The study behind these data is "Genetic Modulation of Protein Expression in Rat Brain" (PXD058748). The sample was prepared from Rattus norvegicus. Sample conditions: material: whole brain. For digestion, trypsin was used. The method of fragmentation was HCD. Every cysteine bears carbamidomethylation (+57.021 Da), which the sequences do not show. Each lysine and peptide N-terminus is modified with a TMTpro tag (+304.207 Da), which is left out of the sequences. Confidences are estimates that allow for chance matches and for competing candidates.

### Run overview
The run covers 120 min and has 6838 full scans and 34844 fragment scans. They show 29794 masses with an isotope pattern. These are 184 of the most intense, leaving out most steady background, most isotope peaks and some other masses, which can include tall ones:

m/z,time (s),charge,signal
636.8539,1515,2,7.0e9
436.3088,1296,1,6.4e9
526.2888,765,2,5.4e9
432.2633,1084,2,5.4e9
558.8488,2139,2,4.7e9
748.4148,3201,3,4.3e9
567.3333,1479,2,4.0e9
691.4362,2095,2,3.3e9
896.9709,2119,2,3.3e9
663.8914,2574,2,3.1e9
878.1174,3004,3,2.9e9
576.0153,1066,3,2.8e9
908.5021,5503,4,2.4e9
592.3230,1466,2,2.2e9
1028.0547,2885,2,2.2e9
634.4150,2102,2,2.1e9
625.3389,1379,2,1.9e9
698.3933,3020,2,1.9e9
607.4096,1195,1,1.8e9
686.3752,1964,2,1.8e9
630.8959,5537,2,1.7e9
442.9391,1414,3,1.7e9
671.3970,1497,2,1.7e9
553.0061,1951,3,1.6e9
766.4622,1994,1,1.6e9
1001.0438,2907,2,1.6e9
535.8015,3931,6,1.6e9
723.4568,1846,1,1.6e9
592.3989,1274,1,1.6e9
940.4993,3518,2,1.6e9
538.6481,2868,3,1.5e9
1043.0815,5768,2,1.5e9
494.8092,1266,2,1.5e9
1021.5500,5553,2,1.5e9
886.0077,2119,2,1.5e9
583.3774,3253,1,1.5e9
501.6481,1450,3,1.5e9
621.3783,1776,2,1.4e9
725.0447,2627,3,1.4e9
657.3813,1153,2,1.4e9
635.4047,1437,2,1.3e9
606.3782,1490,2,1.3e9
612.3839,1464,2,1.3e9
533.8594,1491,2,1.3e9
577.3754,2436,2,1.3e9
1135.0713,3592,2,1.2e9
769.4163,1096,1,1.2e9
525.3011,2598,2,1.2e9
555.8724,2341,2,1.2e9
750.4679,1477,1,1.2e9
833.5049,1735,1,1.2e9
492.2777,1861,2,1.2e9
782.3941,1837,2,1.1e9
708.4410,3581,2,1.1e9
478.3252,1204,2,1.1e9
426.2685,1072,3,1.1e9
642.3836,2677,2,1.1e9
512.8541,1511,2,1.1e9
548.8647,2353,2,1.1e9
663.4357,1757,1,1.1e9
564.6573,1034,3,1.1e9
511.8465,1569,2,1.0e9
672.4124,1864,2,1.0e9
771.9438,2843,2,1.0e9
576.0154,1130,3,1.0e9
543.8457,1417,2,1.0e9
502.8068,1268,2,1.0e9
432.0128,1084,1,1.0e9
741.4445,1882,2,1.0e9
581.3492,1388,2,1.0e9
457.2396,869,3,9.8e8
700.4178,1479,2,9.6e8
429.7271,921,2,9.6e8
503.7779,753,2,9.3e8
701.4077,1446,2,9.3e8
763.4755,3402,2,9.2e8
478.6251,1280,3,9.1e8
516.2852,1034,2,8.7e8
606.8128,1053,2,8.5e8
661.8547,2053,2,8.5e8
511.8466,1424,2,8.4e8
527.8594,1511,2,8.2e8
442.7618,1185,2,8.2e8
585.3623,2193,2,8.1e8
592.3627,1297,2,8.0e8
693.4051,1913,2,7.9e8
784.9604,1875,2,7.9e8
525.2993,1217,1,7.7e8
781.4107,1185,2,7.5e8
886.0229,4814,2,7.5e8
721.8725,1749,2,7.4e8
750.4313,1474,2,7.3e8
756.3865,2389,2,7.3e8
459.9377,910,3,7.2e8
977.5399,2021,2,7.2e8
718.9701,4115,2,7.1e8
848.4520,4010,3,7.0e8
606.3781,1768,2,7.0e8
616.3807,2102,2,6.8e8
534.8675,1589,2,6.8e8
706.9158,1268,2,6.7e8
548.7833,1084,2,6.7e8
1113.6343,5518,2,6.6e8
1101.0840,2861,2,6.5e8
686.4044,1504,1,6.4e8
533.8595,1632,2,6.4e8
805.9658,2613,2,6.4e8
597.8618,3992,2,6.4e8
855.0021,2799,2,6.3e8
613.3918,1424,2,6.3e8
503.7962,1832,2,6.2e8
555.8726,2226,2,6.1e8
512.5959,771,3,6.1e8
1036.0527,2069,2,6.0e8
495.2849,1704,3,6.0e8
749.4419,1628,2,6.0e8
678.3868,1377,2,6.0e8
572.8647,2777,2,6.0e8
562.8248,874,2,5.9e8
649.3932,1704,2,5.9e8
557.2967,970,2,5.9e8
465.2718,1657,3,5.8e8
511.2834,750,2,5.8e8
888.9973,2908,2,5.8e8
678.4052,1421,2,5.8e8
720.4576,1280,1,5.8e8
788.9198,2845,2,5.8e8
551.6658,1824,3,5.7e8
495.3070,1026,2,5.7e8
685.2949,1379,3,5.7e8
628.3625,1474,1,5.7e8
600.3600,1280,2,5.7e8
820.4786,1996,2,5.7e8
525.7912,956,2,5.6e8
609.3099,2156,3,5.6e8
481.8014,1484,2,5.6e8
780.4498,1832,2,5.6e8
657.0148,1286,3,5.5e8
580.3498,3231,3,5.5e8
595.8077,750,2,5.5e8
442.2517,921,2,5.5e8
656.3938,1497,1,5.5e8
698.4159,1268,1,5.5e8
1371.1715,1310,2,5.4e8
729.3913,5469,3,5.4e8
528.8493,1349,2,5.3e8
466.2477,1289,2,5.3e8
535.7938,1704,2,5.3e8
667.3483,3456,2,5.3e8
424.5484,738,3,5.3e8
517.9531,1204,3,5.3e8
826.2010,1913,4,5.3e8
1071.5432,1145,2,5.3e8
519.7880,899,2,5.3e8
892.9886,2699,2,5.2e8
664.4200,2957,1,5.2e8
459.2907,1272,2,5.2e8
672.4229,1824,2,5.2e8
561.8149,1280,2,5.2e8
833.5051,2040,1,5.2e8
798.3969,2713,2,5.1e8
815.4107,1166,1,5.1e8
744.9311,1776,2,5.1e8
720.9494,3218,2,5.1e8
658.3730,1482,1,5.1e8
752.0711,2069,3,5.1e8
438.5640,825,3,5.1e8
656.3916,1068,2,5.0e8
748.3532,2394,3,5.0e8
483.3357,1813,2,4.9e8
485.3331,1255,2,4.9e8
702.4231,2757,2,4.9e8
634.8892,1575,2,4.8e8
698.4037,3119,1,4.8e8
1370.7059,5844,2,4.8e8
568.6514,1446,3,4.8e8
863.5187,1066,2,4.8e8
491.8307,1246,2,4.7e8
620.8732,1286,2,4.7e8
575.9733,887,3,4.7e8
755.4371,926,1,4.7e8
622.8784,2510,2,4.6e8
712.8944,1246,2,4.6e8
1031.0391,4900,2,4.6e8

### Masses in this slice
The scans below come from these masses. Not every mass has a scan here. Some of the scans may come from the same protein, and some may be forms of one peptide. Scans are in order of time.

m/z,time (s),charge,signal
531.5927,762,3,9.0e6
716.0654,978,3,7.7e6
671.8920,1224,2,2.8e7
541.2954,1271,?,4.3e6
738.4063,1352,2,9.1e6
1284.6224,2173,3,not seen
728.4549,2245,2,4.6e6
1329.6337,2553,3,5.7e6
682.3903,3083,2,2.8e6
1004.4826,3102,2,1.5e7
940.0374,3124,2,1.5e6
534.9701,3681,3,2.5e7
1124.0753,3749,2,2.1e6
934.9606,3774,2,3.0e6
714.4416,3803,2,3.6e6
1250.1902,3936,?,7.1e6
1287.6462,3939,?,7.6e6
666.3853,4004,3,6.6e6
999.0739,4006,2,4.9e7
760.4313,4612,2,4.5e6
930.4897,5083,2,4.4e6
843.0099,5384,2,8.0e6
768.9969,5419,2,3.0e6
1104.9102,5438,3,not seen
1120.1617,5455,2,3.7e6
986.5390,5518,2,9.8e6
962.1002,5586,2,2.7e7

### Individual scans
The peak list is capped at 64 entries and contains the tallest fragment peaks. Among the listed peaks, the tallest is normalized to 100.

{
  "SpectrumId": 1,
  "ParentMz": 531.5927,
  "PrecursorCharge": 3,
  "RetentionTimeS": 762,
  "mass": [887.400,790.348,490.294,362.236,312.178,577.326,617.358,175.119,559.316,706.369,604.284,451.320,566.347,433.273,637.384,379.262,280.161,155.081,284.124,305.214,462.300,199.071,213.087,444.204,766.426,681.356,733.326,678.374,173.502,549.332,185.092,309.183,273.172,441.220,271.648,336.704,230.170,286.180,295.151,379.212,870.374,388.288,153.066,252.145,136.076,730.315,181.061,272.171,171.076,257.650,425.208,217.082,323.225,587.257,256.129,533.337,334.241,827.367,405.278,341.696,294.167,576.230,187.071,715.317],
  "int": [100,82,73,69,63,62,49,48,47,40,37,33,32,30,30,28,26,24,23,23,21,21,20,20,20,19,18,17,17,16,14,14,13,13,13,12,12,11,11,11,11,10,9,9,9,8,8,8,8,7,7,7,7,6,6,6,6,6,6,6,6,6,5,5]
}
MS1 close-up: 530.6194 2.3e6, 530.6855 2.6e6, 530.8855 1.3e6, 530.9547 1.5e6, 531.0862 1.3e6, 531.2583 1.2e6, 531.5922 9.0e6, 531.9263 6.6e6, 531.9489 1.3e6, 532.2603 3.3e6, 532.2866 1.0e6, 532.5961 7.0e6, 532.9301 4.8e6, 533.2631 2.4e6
Top candidate: GQSEPGEYEHR (99%)
From: Cell surface glycoprotein MUC18 (Mcam, Q9EPF2)
Fragment ions: 887.400 is y7; 790.348 is y6; 490.294 is b2; 362.236 is b1; 312.178 is y2; 577.326 is b3; 175.119 is y1; 559.316 is b3-H2O; 706.369 is b4; 604.284 is y4; 155.081 is PG internal; 284.124 is EPG internal; 305.214 is tag ion; 462.300 is a2; 199.071 is SE-H2O internal; 444.204 is y7^2; 733.326 is y5; 678.374 is a4; 549.332 is a3; 441.220 is y3; 295.151 is y2-NH3; 870.374 is y7-NH3; 136.076 is immonium Y; 217.082 is SE internal; 587.257 is y4-NH3; 334.241 is a1; 294.167 is y2-H2O; 576.230 is PGEYE internal; 187.071 is GE internal; 715.317 is y5-H2O

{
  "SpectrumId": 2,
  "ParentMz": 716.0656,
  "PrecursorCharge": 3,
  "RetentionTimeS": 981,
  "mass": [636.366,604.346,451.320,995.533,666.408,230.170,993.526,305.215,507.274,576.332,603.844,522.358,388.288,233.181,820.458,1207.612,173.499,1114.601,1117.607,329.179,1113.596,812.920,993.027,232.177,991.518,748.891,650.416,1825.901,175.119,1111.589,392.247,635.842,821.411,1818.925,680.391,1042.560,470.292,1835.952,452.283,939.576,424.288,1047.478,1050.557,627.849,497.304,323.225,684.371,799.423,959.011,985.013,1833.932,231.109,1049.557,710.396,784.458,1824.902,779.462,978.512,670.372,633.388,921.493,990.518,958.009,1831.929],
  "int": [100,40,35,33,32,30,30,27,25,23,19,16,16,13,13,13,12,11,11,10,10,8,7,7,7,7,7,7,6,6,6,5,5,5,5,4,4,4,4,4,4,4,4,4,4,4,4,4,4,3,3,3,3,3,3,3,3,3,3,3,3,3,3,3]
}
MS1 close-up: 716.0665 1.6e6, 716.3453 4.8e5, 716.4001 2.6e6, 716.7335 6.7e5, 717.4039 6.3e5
Top candidate: SDKPDSEEQAK (99%)
From: Alpha-catulin (Ctnnal1, D4A739)
Fragment ions: 451.320 is y1; 995.533 is y6; 305.215 is tag ion; 507.274 is b2; 576.332 is b5^2; 522.358 is y2; 820.458 is y9^2; 1207.612 is y8; 812.920 is b9^2; 748.891 is b8^2; 650.416 is y3; 392.247 is b1; 470.292 is b3^2; 939.576 is b3; 684.371 is b7^2; 710.396 is precursor-NH3^3; 779.462 is y4; 978.512 is y6-NH3; 633.388 is y3-NH3

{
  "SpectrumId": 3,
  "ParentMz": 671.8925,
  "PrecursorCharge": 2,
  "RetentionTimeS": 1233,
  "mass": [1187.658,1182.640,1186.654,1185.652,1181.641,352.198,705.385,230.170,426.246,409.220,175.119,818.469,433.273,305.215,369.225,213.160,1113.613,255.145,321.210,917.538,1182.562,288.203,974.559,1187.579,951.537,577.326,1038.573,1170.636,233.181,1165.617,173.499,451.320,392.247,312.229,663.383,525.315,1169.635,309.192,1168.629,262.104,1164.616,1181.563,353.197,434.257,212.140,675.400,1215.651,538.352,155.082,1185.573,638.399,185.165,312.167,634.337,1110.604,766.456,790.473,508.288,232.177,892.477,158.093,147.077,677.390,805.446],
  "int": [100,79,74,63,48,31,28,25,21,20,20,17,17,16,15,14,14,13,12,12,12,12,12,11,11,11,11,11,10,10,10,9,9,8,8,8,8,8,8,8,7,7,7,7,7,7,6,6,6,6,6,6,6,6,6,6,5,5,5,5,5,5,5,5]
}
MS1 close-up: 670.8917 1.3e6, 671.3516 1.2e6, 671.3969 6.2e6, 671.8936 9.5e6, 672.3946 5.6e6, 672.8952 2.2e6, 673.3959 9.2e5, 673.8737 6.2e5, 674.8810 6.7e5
Top candidate: SGQQIVGPPR (99%)
From: NSFL1 cofactor p47 (Nsfl1c, O35987)
Fragment ions: 352.198 is y3-NH3; 705.385 is b4; 426.246 is y4; 409.220 is y4-NH3; 175.119 is y1; 818.469 is b5; 305.215 is tag ion; 369.225 is y3; 255.145 is y2-NH3; 917.538 is b6; 974.559 is b7; 951.537 is y9; 577.326 is b3; 392.247 is b1; 663.383 is precursor-NH3^2; 525.315 is y5; 638.399 is y6; 766.456 is y7; 790.473 is a5; 508.288 is y5-NH3; 158.093 is y1-NH3; 677.390 is a4

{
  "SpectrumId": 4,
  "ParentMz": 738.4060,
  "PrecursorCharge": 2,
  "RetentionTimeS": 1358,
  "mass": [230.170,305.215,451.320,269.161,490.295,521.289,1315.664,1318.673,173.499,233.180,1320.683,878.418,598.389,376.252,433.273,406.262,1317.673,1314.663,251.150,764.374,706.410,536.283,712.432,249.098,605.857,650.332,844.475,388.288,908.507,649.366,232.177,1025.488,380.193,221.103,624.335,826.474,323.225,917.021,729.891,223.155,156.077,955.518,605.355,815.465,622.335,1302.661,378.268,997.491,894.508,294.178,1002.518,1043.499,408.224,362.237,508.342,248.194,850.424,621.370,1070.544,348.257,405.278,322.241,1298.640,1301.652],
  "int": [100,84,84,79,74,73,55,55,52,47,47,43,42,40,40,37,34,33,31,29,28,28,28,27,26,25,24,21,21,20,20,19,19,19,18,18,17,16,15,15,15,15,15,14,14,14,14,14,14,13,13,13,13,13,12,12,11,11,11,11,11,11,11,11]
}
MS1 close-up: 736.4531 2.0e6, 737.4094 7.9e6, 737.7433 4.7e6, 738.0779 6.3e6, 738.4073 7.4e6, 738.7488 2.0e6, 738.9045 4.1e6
Top candidate: TDENNFK (99%)
From: cAMP and cAMP-inhibited cGMP 3',5'-cyclic phosphodiesterase 10A (Pde10a, Q9QYJ6)
Fragment ions: 305.215 is tag ion; 451.320 is y1; 521.289 is b2; 878.418 is b5; 598.389 is y2; 406.262 is b1; 764.374 is b4; 712.432 is y3; 650.332 is b3; 1025.488 is b6; 826.474 is y4; 729.891 is precursor-NH3^2; 955.518 is y5; 622.335 is a3; 378.268 is a1; 997.491 is a6; 850.424 is a5; 1070.544 is y6

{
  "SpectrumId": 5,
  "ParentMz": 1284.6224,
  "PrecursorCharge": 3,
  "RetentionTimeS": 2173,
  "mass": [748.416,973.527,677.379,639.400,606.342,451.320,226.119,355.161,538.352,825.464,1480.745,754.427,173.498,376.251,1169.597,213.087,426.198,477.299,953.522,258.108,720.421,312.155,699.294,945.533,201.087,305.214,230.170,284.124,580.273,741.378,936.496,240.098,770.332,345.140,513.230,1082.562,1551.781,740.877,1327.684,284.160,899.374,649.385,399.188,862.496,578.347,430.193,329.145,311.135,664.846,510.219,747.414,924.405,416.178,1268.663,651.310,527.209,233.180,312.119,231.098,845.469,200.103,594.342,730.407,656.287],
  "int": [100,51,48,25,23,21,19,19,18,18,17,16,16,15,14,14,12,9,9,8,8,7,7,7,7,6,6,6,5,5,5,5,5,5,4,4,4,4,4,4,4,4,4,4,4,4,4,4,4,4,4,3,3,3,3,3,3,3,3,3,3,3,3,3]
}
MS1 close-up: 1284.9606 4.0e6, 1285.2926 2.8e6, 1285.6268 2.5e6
Top candidate: ATEAAPQPQEASGEAEATEQAPDVSEQADTSK (99%)
From: Cell cycle and apoptosis regulator 2 (Ccar2, F1LM55)
Fragment ions: 748.416 is b5; 973.527 is b7; 677.379 is b4; 639.400 is y3; 606.342 is b3; 451.320 is y1; 226.119 is PQ internal; 355.161 is PQE internal; 538.352 is y2; 825.464 is y5; 1480.745 is y11; 754.427 is y4; 376.251 is b1; 1169.597 is y8; 213.087 is PD internal; 426.198 is PQEA internal; 477.299 is b2; 953.522 is y6; 258.108 is QE internal; 720.421 is a5; 312.155 is PDV internal; 945.533 is a7; 201.087 is EA internal; 305.214 is tag ion; 284.124 is APD internal; 580.273 is PQPQE internal; 741.378 is y11^2 isotope; 936.496 is y6-NH3; 240.098 is QE-H2O internal; 345.140 is SEQ internal; 513.230 is PQEAS internal; 1082.562 is y7; 1551.781 is y12; 740.877 is y11^2; 1327.684 is b10; 649.385 is a4; 399.188 is PDVS internal; 578.347 is a3; 430.193 is ATEQ internal; 329.145 is QEA internal; 311.135 is QEA-H2O internal; 416.178 is QEAS internal; 1268.663 is y9; 651.310 is PQPQEA internal; 231.098 is TE internal; 845.469 is b6; 200.103 is QA internal; 730.407 is b5-H2O; 656.287 is PDVSEQ internal

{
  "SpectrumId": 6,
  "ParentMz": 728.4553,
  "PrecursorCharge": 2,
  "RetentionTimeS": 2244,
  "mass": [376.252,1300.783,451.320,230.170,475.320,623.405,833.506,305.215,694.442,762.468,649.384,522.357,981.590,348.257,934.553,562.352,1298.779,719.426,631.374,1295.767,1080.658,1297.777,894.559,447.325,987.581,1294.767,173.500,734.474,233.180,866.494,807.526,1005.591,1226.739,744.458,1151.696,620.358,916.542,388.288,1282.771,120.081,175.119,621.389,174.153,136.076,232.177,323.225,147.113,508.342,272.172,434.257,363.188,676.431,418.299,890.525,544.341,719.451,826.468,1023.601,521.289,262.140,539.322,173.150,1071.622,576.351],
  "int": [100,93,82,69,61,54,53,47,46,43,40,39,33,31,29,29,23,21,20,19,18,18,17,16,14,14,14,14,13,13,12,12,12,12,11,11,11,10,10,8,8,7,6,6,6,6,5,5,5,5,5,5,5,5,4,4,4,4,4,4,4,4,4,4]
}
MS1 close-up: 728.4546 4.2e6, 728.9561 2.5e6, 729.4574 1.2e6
Top candidate: AVSSLATAK (99%)
From: Serine/threonine-protein kinase DCLK1 (Dclk1, A0A8I5ZWQ8)
Fragment ions: 376.252 is b1; 451.320 is y1; 475.320 is b2; 623.405 is y3; 833.506 is b6; 305.215 is tag ion; 694.442 is y4; 762.468 is b5; 649.384 is b4; 522.357 is y2; 981.590 is y7; 348.257 is a1; 934.553 is b7; 562.352 is b3; 631.374 is b4-H2O; 1080.658 is y8; 894.559 is y6; 447.325 is a2; 987.581 is b8-H2O; 734.474 is a5; 807.526 is y5; 1005.591 is b8; 744.458 is b5-H2O; 916.542 is b7-H2O; 621.389 is a4; 676.431 is y4-H2O; 544.341 is b3-H2O; 719.451 is precursor-H2O^2

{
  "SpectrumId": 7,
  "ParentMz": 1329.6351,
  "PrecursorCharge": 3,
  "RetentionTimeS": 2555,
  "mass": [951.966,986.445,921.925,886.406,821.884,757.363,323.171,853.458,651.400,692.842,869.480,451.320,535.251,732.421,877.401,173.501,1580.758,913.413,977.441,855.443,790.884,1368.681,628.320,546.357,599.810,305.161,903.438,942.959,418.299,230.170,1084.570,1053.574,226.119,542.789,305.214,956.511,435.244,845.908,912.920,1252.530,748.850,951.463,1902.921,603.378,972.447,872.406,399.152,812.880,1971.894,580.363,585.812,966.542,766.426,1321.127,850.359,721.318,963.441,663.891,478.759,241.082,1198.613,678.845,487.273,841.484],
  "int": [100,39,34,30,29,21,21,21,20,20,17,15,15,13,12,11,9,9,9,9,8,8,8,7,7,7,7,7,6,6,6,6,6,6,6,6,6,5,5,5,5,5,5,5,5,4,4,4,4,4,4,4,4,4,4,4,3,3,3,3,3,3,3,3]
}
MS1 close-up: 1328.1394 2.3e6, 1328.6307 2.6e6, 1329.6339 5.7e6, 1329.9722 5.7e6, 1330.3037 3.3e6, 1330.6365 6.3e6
Top candidate: LQGEHSQNGEEEEAEIPPQPDGEESISDAEK (99%)
From: RILP-like protein 1 (Rilpl1, D3ZUQ0)
Fragment ions: 951.966 is y15^2; 986.445 is b15^2; 921.925 is b14^2; 886.406 is b13^2; 821.884 is b12^2; 757.363 is b11^2; 323.171 is PPQ internal; 853.458 is y5; 651.400 is y3; 692.842 is b10^2; 869.480 is b5; 451.320 is y1; 535.251 is PPQPD internal; 732.421 is b4; 877.401 is b13-H2O^2; 1580.758 is y12; 913.413 is b14-NH3^2; 977.441 is b15-H2O^2; 790.884 is y12^2; 1368.681 is y10; 628.320 is b9^2; 546.357 is b2; 599.810 is b8^2; 903.438 is y14^2; 942.959 is y15-H2O^2; 418.299 is b1; 1084.570 is b7; 1053.574 is y7; 226.119 is PQ internal; 542.789 is b7^2; 305.214 is tag ion; 956.511 is b6; 435.244 is b5^2; 845.908 is y13-H2O^2; 912.920 is b14-H2O^2; 748.850 is b11-NH3^2; 1902.921 is y15; 603.378 is b3; 399.152 is PDGE internal; 812.880 is b12-H2O^2; 1971.894 is b15; 580.363 is y2; 966.542 is y6; 766.426 is y4; 478.759 is b6^2; 1198.613 is b8; 841.484 is a5

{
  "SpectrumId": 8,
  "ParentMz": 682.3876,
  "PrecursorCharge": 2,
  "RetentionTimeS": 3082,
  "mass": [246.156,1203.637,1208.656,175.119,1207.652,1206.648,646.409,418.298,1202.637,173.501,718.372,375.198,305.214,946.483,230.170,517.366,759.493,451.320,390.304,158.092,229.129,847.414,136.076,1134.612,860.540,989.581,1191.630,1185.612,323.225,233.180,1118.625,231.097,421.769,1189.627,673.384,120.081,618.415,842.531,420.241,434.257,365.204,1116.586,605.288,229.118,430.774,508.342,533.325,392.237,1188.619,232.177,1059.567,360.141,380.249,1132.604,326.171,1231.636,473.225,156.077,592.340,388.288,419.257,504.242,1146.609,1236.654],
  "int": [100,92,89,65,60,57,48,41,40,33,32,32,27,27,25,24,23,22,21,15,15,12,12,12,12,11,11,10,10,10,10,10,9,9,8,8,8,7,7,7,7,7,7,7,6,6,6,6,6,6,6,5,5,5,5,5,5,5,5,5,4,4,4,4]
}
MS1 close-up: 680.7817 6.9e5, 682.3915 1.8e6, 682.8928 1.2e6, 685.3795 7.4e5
Top candidate: LVELTEEAR (90%)
From: SECIS binding protein 2-like (Secisbp2l, D4A7V0)
Fragment ions: 246.156 is y2; 175.119 is y1; 646.409 is b3; 418.298 is b1; 718.372 is y6; 375.198 is y3; 305.214 is tag ion; 946.483 is y8; 517.366 is b2; 759.493 is b4; 390.304 is a1; 158.092 is y1-NH3; 229.129 is y2-NH3; 847.414 is y7; 860.540 is b5; 989.581 is b6; 1118.625 is b7; 231.097 is TE internal; 673.384 is precursor-H2O^2; 618.415 is a3; 842.531 is b5-H2O; 605.288 is y5; 229.118 is VE internal; 360.141 is TEE internal; 473.225 is ELTE internal; 504.242 is y4

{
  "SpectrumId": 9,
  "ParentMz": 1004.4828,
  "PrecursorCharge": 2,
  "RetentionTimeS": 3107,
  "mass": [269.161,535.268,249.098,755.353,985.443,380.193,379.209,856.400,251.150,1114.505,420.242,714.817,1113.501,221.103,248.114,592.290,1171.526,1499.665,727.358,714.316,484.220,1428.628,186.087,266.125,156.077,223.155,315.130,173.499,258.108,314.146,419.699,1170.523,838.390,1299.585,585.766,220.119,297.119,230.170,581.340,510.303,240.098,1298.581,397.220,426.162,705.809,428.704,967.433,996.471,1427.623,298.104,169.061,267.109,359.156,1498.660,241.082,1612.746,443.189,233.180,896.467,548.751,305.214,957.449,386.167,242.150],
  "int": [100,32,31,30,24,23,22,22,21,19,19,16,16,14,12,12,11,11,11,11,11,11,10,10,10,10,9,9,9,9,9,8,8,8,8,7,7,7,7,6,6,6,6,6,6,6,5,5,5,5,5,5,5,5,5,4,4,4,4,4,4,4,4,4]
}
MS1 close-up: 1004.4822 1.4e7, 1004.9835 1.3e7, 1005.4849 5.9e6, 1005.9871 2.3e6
Top candidate: DDGYTEQGQEALQHL (99%)
From: RILP-like protein 1 (Rilpl1, D3ZUQ0)
Fragment ions: 269.161 is y2; 535.268 is b2; 755.353 is b4; 985.443 is b6; 380.193 is y3-NH3; 379.209 is y3-H2O; 856.400 is b5; 251.150 is y2-H2O; 1114.505 is b7 isotope; 420.242 is b1; 1113.501 is b7; 592.290 is b3; 1171.526 is b8 isotope; 727.358 is a4; 186.087 is QG internal; 266.125 is QH internal; 315.130 is EQG internal; 258.108 is EQ internal; 314.146 is QGQ internal; 1170.523 is b8; 838.390 is b5-H2O; 1299.585 is b9 isotope; 297.119 is EQG-H2O internal; 581.340 is y5; 510.303 is y4; 240.098 is EQ-H2O internal; 1298.581 is b9; 397.220 is y3; 967.433 is b6-H2O; 1427.623 is b10; 359.156 is TEQ internal; 1498.660 is b11; 443.189 is EQGQ internal; 305.214 is tag ion; 957.449 is a6; 386.167 is GQEA internal; 242.150 is LQ internal

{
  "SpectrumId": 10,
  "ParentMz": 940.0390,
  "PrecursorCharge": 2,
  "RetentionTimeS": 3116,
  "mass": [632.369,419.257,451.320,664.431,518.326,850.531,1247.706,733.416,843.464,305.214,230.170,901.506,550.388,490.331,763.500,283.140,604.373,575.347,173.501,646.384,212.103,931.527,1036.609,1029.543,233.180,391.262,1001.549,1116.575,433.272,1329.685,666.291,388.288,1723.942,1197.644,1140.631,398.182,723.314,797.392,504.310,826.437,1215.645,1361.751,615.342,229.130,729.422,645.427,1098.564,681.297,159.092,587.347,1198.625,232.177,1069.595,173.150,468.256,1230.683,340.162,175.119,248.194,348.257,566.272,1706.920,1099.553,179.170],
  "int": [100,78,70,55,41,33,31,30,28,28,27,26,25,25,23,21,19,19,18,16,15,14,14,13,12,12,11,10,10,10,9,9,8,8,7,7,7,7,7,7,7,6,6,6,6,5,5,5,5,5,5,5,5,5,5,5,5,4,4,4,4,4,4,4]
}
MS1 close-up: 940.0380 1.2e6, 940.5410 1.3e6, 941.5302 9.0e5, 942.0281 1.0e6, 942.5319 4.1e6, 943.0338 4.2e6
Top candidate: NVNPNWSVNVK (99%)
From: Serine/threonine-protein kinase DCLK1 (Dclk1, A0A8I5ZWQ8)
Fragment ions: 632.369 is b3; 419.257 is b1; 451.320 is y1; 664.431 is y3; 518.326 is b2; 850.531 is y5; 1247.706 is y8; 843.464 is b5; 305.214 is tag ion; 550.388 is y2; 490.331 is a2; 763.500 is y4; 604.373 is a3; 212.103 is NP internal; 931.527 is precursor-NH3^2; 1036.609 is y6; 1029.543 is b6; 391.262 is a1; 1001.549 is a6; 1116.575 is b7; 1329.685 is b9; 1197.644 is b8-H2O; 398.182 is PNW internal; 826.437 is b5-NH3; 1215.645 is b8; 1361.751 is y9; 615.342 is b3-NH3; 729.422 is b4; 1098.564 is b7-H2O; 159.092 is immonium W; 1198.625 is b8-NH3; 1230.683 is y8-NH3; 1099.553 is b7-NH3

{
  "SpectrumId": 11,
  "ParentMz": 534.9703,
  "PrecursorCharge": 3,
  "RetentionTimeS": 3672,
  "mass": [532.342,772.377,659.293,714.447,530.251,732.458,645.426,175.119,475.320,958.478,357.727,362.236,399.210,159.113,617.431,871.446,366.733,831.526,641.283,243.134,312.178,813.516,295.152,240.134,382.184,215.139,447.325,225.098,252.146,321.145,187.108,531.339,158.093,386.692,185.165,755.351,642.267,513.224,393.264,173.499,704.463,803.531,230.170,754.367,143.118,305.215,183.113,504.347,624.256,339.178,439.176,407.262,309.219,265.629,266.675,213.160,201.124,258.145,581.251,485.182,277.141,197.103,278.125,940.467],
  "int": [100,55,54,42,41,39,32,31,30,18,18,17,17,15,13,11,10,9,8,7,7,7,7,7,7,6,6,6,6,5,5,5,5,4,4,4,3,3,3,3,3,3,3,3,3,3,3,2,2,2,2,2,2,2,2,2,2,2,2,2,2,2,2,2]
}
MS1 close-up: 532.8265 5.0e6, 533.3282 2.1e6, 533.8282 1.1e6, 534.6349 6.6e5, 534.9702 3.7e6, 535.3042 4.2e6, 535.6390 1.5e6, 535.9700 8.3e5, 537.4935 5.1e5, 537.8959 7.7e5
Top candidate: GLGISVLEMSHR (99%)
From: Phosphoserine aminotransferase (Psat1, A0A0G2KAC0)
Fragment ions: 532.342 is b3; 772.377 is y6; 659.293 is y5; 714.447 is b5-H2O; 530.251 is y4; 732.458 is b5; 645.426 is b4; 175.119 is y1; 475.320 is b2; 958.478 is y8; 362.236 is b1; 399.210 is y3; 159.113 is SV-CO internal; 617.431 is a4; 871.446 is y7; 831.526 is b6; 641.283 is y5-H2O; 243.134 is LE internal; 312.178 is y2; 813.516 is b6-H2O; 295.152 is y2-NH3; 240.134 is GIS-H2O internal; 382.184 is y3-NH3; 215.139 is LE-CO internal; 447.325 is a2; 225.098 is SH internal; 321.145 is y5-H2O^2; 187.108 is SV internal; 158.093 is y1-NH3; 386.692 is y6^2; 185.165 is VL-CO internal; 755.351 is y6-NH3; 642.267 is y5-NH3; 513.224 is y4-NH3; 704.463 is a5; 803.531 is a6; 754.367 is y6-H2O; 305.215 is tag ion; 183.113 is IS-H2O internal; 504.347 is a3; 265.629 is y4^2; 213.160 is VL internal; 201.124 is IS internal; 258.145 is GIS internal; 485.182 is EMSH internal; 197.103 is SH-CO internal; 940.467 is y8-H2O

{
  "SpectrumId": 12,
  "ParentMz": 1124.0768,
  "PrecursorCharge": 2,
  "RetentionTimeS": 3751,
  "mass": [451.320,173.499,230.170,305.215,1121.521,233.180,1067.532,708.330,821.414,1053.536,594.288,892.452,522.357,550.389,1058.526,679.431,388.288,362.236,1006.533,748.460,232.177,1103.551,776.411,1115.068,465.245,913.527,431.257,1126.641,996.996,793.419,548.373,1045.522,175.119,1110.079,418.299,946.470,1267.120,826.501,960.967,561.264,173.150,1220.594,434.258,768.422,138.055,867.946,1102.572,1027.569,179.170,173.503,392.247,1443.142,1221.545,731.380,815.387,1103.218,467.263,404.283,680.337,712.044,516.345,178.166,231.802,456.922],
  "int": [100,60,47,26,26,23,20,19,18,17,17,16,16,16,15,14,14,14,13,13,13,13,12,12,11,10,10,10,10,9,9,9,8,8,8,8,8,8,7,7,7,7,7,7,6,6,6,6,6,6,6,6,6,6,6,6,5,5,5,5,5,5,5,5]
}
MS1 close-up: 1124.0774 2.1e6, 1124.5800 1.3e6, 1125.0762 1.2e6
Top candidate: CENLANDVNSFEVK (99%)
From: Receptor-type tyrosine-protein phosphatase C (Ptprc, P04157)
Fragment ions: 451.320 is y1; 305.215 is tag ion; 1121.521 is b7; 708.330 is b3; 821.414 is b4; 594.288 is b2; 892.452 is b5; 550.389 is y2; 679.431 is y3; 1115.068 is precursor-H2O^2; 465.245 is b1; 913.527 is y5; 1126.641 is y7; 793.419 is a4; 826.501 is y4; 1220.594 is b8; 1027.569 is y6; 680.337 is a3

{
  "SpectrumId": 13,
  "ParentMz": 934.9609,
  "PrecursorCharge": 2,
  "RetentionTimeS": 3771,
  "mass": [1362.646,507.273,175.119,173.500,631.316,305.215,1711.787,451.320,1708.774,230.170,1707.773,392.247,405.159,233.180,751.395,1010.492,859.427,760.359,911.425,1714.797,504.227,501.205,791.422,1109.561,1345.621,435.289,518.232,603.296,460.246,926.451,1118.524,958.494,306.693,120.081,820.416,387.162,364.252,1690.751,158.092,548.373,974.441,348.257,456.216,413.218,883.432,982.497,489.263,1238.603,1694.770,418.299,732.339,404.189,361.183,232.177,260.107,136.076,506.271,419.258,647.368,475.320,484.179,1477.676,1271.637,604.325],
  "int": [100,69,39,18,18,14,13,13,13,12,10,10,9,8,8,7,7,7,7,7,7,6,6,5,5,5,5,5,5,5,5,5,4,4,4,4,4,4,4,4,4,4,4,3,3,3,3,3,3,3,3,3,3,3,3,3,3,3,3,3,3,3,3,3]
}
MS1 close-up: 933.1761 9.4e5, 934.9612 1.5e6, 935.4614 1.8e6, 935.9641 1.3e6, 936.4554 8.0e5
Top candidate: SDPFCVVELNNDR (99%)
From: Multiple C2 and transmembrane domain-containing protein 1 (Mctp1, D4ABL6)
Fragment ions: 1362.646 is y11; 507.273 is b2; 175.119 is y1; 631.316 is y5; 305.215 is tag ion; 392.247 is b1; 405.159 is PFC internal; 751.395 is b4; 1010.492 is b6; 859.427 is y7; 760.359 is y6; 911.425 is b5; 504.227 is PFCV internal; 501.205 is y4-NH3; 1109.561 is b7; 1345.621 is y11-NH3; 518.232 is y4; 603.296 is PFCVV internal; 926.451 is precursor-NH3^2; 1118.524 is y9; 958.494 is y8; 120.081 is immonium F; 387.162 is y3-NH3; 364.252 is a1; 158.092 is y1-NH3; 883.432 is a5; 982.497 is a6; 489.263 is b2-H2O; 1238.603 is b8; 732.339 is PFCVVE internal; 404.189 is y3; 260.107 is CV internal; 1477.676 is y12; 604.325 is b3

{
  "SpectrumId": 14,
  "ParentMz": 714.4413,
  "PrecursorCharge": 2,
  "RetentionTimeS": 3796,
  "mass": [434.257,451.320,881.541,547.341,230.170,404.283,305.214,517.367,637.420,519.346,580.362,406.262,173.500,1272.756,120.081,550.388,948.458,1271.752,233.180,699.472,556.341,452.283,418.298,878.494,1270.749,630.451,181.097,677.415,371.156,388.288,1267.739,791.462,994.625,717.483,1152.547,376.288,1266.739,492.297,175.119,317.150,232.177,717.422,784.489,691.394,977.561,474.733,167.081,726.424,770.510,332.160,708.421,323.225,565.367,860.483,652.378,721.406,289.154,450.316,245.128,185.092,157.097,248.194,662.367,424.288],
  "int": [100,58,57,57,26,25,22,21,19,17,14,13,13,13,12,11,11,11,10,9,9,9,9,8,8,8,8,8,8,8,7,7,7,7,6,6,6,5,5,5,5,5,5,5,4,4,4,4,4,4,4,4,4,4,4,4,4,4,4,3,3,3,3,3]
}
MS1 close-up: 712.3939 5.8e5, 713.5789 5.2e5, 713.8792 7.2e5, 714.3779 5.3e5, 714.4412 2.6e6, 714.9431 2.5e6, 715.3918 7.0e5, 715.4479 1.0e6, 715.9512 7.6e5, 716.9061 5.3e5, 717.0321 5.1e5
Top candidate: EIPFSVK (80%) / ELPFSVK (20%)
Mass alone cannot separate the I and L versions.
From: Zinc finger, MYND-type containing 8 (Zmynd8, A0A8I5XZV4)
Fragment ions, assuming the first: 434.257 is b1; 451.320 is y1; 881.541 is y5; 547.341 is b2; 305.214 is tag ion; 637.420 is y3; 519.346 is a2; 406.262 is a1; 120.081 is immonium F; 550.388 is y2; 878.494 is b5; 791.462 is b4; 994.625 is y6; 784.489 is y4; 977.561 is b6; 332.160 is PFS internal; 860.483 is b5-H2O; 245.128 is PF internal

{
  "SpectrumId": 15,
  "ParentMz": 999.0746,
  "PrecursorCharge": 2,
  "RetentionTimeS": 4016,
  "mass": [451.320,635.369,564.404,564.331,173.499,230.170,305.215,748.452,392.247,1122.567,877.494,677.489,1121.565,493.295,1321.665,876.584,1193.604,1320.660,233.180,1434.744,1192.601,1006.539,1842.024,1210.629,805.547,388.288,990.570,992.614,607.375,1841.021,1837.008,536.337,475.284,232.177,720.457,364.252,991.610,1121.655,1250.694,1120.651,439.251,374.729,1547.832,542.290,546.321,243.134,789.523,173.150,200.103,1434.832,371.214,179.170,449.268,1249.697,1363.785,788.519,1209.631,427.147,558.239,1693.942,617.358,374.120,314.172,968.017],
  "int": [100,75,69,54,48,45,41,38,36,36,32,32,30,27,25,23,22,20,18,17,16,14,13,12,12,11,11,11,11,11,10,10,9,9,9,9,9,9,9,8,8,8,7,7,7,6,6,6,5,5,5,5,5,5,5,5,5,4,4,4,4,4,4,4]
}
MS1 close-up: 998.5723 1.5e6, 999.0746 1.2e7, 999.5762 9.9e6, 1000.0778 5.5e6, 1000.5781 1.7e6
Top candidate: STAALEEDAQILK (99%)
From: Rho guanine nucleotide exchange factor 7 (Arhgef7, O55043) (or a close relative)
Fragment ions: 451.320 is y1; 635.369 is b4; 564.404 is y2; 564.331 is b3; 305.215 is tag ion; 748.452 is b5; 392.247 is b1; 1122.567 is b8 isotope; 877.494 is b6; 677.489 is y3; 1121.565 is b8; 493.295 is b2; 1321.665 is b10 isotope; 876.584 is y5; 1193.604 is b9 isotope; 1320.660 is b10; 1192.601 is b9; 1006.539 is b7; 805.547 is y4; 990.570 is precursor-NH3^2; 607.375 is a4; 536.337 is a3; 475.284 is b2-H2O; 720.457 is a5; 364.252 is a1; 991.610 is y6; 1121.655 is y7 isotope; 1120.651 is y7; 546.321 is b3-H2O; 243.134 is LE internal; 200.103 is AQ internal; 1249.697 is y8; 788.519 is y4-NH3; 617.358 is b4-H2O; 374.120 is EED internal; 314.172 is ALE internal

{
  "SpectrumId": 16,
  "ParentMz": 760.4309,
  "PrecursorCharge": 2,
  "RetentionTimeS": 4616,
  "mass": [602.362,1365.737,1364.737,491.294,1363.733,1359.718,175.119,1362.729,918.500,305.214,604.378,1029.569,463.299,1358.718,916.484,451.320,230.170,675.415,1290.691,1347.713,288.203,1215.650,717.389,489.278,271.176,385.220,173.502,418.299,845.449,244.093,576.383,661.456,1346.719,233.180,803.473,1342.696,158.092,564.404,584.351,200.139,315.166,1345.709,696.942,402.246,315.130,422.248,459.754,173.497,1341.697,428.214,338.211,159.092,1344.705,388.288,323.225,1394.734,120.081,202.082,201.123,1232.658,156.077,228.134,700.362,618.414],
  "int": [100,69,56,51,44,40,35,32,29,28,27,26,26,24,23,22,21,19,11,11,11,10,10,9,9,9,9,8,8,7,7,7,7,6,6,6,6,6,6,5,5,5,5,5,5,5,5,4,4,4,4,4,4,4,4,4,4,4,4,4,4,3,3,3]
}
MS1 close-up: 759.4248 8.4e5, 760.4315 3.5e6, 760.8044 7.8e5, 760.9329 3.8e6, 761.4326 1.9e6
Top candidate: WIAQDLSNLR (99%)
From: Prostamide/prostaglandin F synthase (Prxl2b, D3ZVR7)
Fragment ions: 602.362 is y5; 491.294 is b1; 175.119 is y1; 918.500 is b5; 305.214 is tag ion; 604.378 is b2; 1029.569 is y9; 463.299 is a1; 916.484 is y8; 675.415 is b3; 288.203 is y2; 717.389 is y6; 489.278 is y4; 271.176 is y2-NH3; 385.220 is y3-NH3; 845.449 is y7; 244.093 is QD internal; 576.383 is a2; 803.473 is b4; 158.092 is y1-NH3; 584.351 is y5-H2O; 200.139 is NL-CO internal; 315.166 is LSN internal; 402.246 is y3; 315.130 is AQD internal; 428.214 is IAQD internal; 159.092 is immonium W; 202.082 is SN internal; 201.123 is LS internal; 1232.658 is b8; 228.134 is NL internal; 700.362 is y6-NH3

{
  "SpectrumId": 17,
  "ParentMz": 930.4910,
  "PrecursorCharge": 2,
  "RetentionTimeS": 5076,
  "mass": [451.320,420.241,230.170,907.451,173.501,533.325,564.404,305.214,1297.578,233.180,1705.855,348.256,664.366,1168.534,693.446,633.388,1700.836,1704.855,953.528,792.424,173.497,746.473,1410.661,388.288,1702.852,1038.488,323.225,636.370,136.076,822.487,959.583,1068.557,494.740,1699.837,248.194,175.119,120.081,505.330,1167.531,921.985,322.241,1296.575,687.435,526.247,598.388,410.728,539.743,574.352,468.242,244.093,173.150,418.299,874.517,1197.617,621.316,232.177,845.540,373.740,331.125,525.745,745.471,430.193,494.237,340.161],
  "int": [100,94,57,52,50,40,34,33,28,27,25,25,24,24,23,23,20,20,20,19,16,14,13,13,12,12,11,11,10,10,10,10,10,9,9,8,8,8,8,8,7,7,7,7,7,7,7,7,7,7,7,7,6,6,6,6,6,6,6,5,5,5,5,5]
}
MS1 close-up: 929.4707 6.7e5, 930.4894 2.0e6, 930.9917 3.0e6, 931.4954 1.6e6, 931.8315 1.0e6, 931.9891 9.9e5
Top candidate: DLMQDMEELK (99%)
From: CAP-Gly domain-containing linker protein 1 (Clip1, Q9JK25)
Fragment ions: 451.320 is y1; 420.241 is b1; 907.451 is b5; 533.325 is b2; 564.404 is y2; 305.214 is tag ion; 664.366 is b3; 693.446 is y3; 953.528 is y5; 792.424 is b4; 1038.488 is b6; 636.370 is a3; 822.487 is y4; 1068.557 is y6; 505.330 is a2; 1167.531 is b7; 921.985 is precursor-NH3^2; 1296.575 is b8; 244.093 is QD internal

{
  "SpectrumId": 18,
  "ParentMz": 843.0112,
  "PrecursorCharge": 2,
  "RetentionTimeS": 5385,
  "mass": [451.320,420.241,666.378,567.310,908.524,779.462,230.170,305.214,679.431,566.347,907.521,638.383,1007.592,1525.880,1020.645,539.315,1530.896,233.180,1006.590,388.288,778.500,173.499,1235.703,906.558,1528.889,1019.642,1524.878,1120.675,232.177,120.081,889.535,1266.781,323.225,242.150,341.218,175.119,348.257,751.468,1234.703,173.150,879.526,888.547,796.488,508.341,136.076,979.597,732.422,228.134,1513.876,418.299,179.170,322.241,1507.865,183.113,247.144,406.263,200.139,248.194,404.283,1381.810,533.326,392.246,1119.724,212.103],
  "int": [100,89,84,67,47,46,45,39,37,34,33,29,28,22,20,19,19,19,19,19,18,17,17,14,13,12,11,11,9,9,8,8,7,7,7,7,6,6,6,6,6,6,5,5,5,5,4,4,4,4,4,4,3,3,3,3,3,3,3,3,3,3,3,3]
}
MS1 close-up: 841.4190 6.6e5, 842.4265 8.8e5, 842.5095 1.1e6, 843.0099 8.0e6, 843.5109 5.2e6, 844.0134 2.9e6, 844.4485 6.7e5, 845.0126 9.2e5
Top candidate: DFVIQVLDK (99%)
From: E3 ubiquitin-protein ligase HERC2 (Herc2, A0A0G2JUC9)
Fragment ions: 451.320 is y1; 420.241 is b1; 666.378 is b3; 567.310 is b2; 779.462 is b4; 305.214 is tag ion; 679.431 is y3; 566.347 is y2; 907.521 is b5; 638.383 is a3; 539.315 is a2; 1006.590 is b6; 778.500 is y4; 906.558 is y5; 1019.642 is y6; 120.081 is immonium F; 889.535 is y5-NH3; 242.150 is IQ internal; 341.218 is VIQ internal; 751.468 is a4; 1234.703 is b8; 879.526 is a5; 888.547 is y5-H2O; 228.134 is QV internal; 247.144 is FV internal; 200.139 is QV-CO internal; 392.246 is a1

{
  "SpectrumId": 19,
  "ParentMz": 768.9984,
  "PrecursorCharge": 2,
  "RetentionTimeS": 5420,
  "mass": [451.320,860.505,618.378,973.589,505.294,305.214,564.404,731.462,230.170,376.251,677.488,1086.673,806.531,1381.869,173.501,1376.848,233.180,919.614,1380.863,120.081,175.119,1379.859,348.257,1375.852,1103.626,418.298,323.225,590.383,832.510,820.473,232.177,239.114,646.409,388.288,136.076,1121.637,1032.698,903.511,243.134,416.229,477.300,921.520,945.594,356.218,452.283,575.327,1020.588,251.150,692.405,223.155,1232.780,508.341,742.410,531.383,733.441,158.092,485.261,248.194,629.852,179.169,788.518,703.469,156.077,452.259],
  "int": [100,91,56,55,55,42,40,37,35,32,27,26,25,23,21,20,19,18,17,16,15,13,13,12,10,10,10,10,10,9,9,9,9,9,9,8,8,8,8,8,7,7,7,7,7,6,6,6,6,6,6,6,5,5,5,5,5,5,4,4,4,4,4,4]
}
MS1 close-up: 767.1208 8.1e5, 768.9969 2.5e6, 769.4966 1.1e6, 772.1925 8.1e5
Top candidate: AELLEIIK (99%)
From: Putative pre-mRNA-splicing factor ATP-dependent RNA helicase DHX32 (Dhx32, A6HX39)
Fragment ions: 451.320 is y1; 860.505 is b5; 618.378 is b3; 973.589 is b6; 505.294 is b2; 305.214 is tag ion; 564.404 is y2; 731.462 is b4; 376.251 is b1; 677.488 is y3; 1086.673 is b7; 806.531 is y4; 919.614 is y5; 348.257 is a1; 590.383 is a3; 832.510 is a5; 1032.698 is y6; 243.134 is EL internal; 477.300 is a2; 945.594 is a6; 356.218 is ELL internal; 508.341 is y6-NH3^2; 485.261 is ELLE internal; 788.518 is y4-H2O; 703.469 is a4

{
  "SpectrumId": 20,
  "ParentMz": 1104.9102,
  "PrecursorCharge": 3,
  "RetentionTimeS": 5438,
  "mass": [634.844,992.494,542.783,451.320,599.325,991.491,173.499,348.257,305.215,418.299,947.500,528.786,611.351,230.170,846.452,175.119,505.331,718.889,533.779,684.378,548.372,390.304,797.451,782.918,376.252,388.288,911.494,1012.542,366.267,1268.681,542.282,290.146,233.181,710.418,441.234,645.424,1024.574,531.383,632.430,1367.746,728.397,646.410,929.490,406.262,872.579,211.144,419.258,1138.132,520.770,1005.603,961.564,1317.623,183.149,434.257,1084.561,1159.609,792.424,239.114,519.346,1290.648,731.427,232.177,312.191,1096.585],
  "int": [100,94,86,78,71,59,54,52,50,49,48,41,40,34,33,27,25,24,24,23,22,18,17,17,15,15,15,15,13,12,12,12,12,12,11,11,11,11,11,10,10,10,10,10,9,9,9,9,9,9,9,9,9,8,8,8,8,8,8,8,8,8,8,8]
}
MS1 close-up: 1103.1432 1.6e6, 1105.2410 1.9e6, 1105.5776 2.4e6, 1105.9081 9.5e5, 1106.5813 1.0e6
Top candidate: ISPEDTHLAVSQPLTEMFTNSVCK (99%)
From: Small glutamine-rich tetratricopeptide repeat-containing protein beta (Sgtb, Q80W98)
Fragment ions: 634.844 is b9^2; 542.783 is b7^2; 451.320 is y1; 599.325 is b8^2; 305.215 is tag ion; 418.299 is b1; 947.500 is b6; 611.351 is y2; 846.452 is b5; 505.331 is b2; 718.889 is b11-H2O^2; 533.779 is b7-H2O^2; 684.378 is b10^2; 390.304 is a1; 797.451 is y4; 782.918 is b12-H2O^2; 911.494 is y5; 1012.542 is y6; 1268.681 is b9; 710.418 is y3; 441.234 is PLTE internal; 1367.746 is b10; 929.490 is b6-H2O; 211.144 is PL internal; 183.149 is PL-CO internal; 1084.561 is b7; 1159.609 is y7; 239.114 is TH internal; 1290.648 is y8; 731.427 is b4; 312.191 is PLT internal

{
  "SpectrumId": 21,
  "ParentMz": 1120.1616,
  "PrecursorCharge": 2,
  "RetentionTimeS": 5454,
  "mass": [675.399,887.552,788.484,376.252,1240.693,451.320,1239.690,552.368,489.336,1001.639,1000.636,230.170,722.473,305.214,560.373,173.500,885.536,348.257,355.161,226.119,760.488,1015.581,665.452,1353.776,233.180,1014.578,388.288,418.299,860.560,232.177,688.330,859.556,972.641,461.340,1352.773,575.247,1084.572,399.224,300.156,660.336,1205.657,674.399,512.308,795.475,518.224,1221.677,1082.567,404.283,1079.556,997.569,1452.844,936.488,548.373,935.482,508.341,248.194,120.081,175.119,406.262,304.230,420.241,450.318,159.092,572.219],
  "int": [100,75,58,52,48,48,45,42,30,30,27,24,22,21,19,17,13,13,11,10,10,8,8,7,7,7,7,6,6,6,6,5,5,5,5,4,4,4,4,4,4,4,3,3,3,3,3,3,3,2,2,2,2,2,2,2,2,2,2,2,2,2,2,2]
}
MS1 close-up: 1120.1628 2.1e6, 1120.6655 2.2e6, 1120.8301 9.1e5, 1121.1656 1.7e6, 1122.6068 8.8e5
Top candidate: ALADIVIPQEYGITK (99%)
From: Inositol hexakisphosphate and diphosphoinositol-pentakisphosphate kinase (Ppip5k2, A0ABK0LQY2)
Fragment ions: 675.399 is b4; 887.552 is b6; 788.484 is b5; 376.252 is b1; 1240.693 is y8 isotope; 451.320 is y1; 1239.690 is y8; 552.368 is y2; 489.336 is b2; 1001.639 is b7 isotope; 1000.636 is b7; 722.473 is y4; 305.214 is tag ion; 560.373 is b3; 885.536 is y5; 348.257 is a1; 355.161 is PQE internal; 226.119 is PQ internal; 760.488 is a5; 1015.581 is y6 isotope; 665.452 is y3; 1353.776 is y9 isotope; 1014.578 is y6; 688.330 is PQEYGI internal; 859.556 is a6; 972.641 is a7; 461.340 is a2; 1352.773 is y9; 575.247 is PQEYG internal; 399.224 is ADIV internal; 300.156 is LAD internal; 518.224 is PQEY internal; 1221.677 is y8-H2O

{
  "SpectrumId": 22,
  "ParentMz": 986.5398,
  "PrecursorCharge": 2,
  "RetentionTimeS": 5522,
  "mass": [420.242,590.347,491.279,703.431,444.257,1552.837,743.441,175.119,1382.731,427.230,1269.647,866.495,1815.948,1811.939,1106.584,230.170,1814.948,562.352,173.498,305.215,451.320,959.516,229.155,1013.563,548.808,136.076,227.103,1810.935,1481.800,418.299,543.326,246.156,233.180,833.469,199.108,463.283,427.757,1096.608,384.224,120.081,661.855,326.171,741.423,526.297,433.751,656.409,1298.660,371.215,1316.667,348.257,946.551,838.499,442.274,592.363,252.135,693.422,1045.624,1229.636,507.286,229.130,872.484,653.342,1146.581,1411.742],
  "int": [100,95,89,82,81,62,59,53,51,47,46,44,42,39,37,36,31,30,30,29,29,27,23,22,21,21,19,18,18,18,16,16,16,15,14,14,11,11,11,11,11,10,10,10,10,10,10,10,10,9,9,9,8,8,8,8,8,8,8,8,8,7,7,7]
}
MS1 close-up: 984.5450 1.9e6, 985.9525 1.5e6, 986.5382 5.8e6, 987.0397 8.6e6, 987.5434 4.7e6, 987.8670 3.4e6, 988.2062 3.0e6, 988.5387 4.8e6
Top candidate: DAVLYFSESLVPTAR (99%)
From: Stalled ribosome sensor GCN1 (Gcn1, F1LRI5)
Fragment ions: 420.242 is b1; 590.347 is b3; 491.279 is b2; 703.431 is b4; 444.257 is y4; 1552.837 is y14; 743.441 is y7; 175.119 is y1; 1382.731 is y12; 427.230 is y4-NH3; 1269.647 is y11; 866.495 is b5; 1106.584 is y10; 562.352 is a3; 305.215 is tag ion; 959.516 is y9; 1013.563 is b6; 136.076 is immonium Y; 1481.800 is y13; 543.326 is y5; 246.156 is y2; 199.108 is PT internal; 463.283 is a2; 120.081 is immonium F; 526.297 is y5-NH3; 656.409 is y6; 1298.660 is b9-H2O; 1316.667 is b9; 838.499 is a5; 1229.636 is b8; 229.130 is y2-NH3; 872.484 is y8; 1411.742 is b10-H2O

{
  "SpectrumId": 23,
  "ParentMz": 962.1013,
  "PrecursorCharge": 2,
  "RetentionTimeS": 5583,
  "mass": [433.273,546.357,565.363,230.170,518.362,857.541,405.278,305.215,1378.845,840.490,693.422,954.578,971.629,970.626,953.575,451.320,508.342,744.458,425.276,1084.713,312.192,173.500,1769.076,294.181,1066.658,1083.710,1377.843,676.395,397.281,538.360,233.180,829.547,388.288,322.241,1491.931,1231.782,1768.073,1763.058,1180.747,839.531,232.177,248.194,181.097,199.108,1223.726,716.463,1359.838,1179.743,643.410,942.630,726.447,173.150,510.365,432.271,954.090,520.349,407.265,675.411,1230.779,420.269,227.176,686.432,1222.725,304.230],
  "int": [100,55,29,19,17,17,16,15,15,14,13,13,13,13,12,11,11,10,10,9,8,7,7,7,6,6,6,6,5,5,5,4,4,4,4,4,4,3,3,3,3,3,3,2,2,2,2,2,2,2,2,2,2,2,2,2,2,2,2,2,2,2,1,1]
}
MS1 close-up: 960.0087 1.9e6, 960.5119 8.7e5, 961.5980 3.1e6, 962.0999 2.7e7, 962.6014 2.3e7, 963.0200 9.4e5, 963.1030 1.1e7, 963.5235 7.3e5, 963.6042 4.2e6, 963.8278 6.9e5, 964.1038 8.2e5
Top candidate: QLPTLILFQGGK (99%)
From: Thioredoxin-related transmembrane protein 2 (Tmx2, Q5XIK2)
Fragment ions: 433.273 is b1; 546.357 is b2; 565.363 is y3; 518.362 is a2; 857.541 is b5; 405.278 is a1; 305.215 is tag ion; 840.490 is y5; 693.422 is y4; 954.578 is y6 isotope; 971.629 is b6 isotope; 970.626 is b6; 953.575 is y6; 451.320 is y1; 508.342 is y2; 744.458 is b4; 425.276 is LPTL internal; 312.192 is LPT internal; 294.181 is LPT-H2O internal; 1066.658 is y7; 1083.710 is b7; 1377.843 is y10; 676.395 is y4-NH3; 538.360 is PTLIL internal; 829.547 is a5; 839.531 is b5-H2O; 181.097 is PT-H2O internal; 199.108 is PT internal; 716.463 is a4; 1359.838 is y10-H2O; 1179.743 is y8; 643.410 is b3; 942.630 is a6; 726.447 is b4-H2O; 675.411 is y4-H2O; 1230.779 is b8; 227.176 is LI internal

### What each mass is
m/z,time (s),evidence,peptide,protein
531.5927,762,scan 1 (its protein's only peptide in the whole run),GQSEPGEYEHR,Mcam (rests on one peptide)
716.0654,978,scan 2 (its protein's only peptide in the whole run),SDKPDSEEQAK,Ctnnal1 (rests on one peptide)
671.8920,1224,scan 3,SGQQIVGPPR,Nsfl1c
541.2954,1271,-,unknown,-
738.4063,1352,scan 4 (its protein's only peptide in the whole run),TDENNFK,Pde10a (rests on one peptide)
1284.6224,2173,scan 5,ATEAAPQPQEASGEAEATEQAPDVSEQADTSK,Ccar2
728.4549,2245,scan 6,AVSSLATAK,Dclk1
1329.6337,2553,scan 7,LQGEHSQNGEEEEAEIPPQPDGEESISDAEK,Rilpl1
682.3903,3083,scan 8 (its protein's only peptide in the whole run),LVELTEEAR,Secisbp2l (rests on one peptide)
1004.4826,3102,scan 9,DDGYTEQGQEALQHL,Rilpl1
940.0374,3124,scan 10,NVNPNWSVNVK,Dclk1
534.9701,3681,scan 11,GLGISVLEMSHR,Psat1
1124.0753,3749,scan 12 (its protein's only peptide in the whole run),CENLANDVNSFEVK,Ptprc (rests on one peptide)
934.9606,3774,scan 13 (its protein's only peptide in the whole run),SDPFCVVELNNDR,Mctp1 (rests on one peptide)
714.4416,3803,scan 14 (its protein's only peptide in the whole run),EIPFSVK (I or L uncertain),Zmynd8 (rests on one peptide)
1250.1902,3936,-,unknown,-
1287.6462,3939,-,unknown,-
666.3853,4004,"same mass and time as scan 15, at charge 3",STAALEEDAQILK,Arhgef7 (or a close relative)
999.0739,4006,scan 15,STAALEEDAQILK,Arhgef7 (or a close relative)
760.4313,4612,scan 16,WIAQDLSNLR,Prxl2b
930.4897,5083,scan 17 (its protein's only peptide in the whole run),DLMQDMEELK,Clip1 (rests on one peptide)
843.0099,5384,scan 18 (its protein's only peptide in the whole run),DFVIQVLDK,Herc2 (rests on one peptide)
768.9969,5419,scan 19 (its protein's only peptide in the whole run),AELLEIIK,Dhx32 (rests on one peptide)
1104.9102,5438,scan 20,ISPEDTHLAVSQPLTEMFTNSVCK,Sgtb
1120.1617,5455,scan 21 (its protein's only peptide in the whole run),ALADIVIPQEYGITK,Ppip5k2 (rests on one peptide)
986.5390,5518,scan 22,DAVLYFSESLVPTAR,Gcn1
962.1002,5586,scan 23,QLPTLILFQGGK,Tmx2

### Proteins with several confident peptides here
- Scans 6 and 10: 2 peptides of Serine/threonine-protein kinase DCLK1 (Dclk1, A0A8I5ZWQ8). These scans cover residues 145-155 and 162-170 of its 756 residues.
- Scans 7 and 9: 2 peptides of RILP-like protein 1 (Rilpl1, D3ZUQ0). These scans cover residues 254-284 and 392-406 of its 406 residues.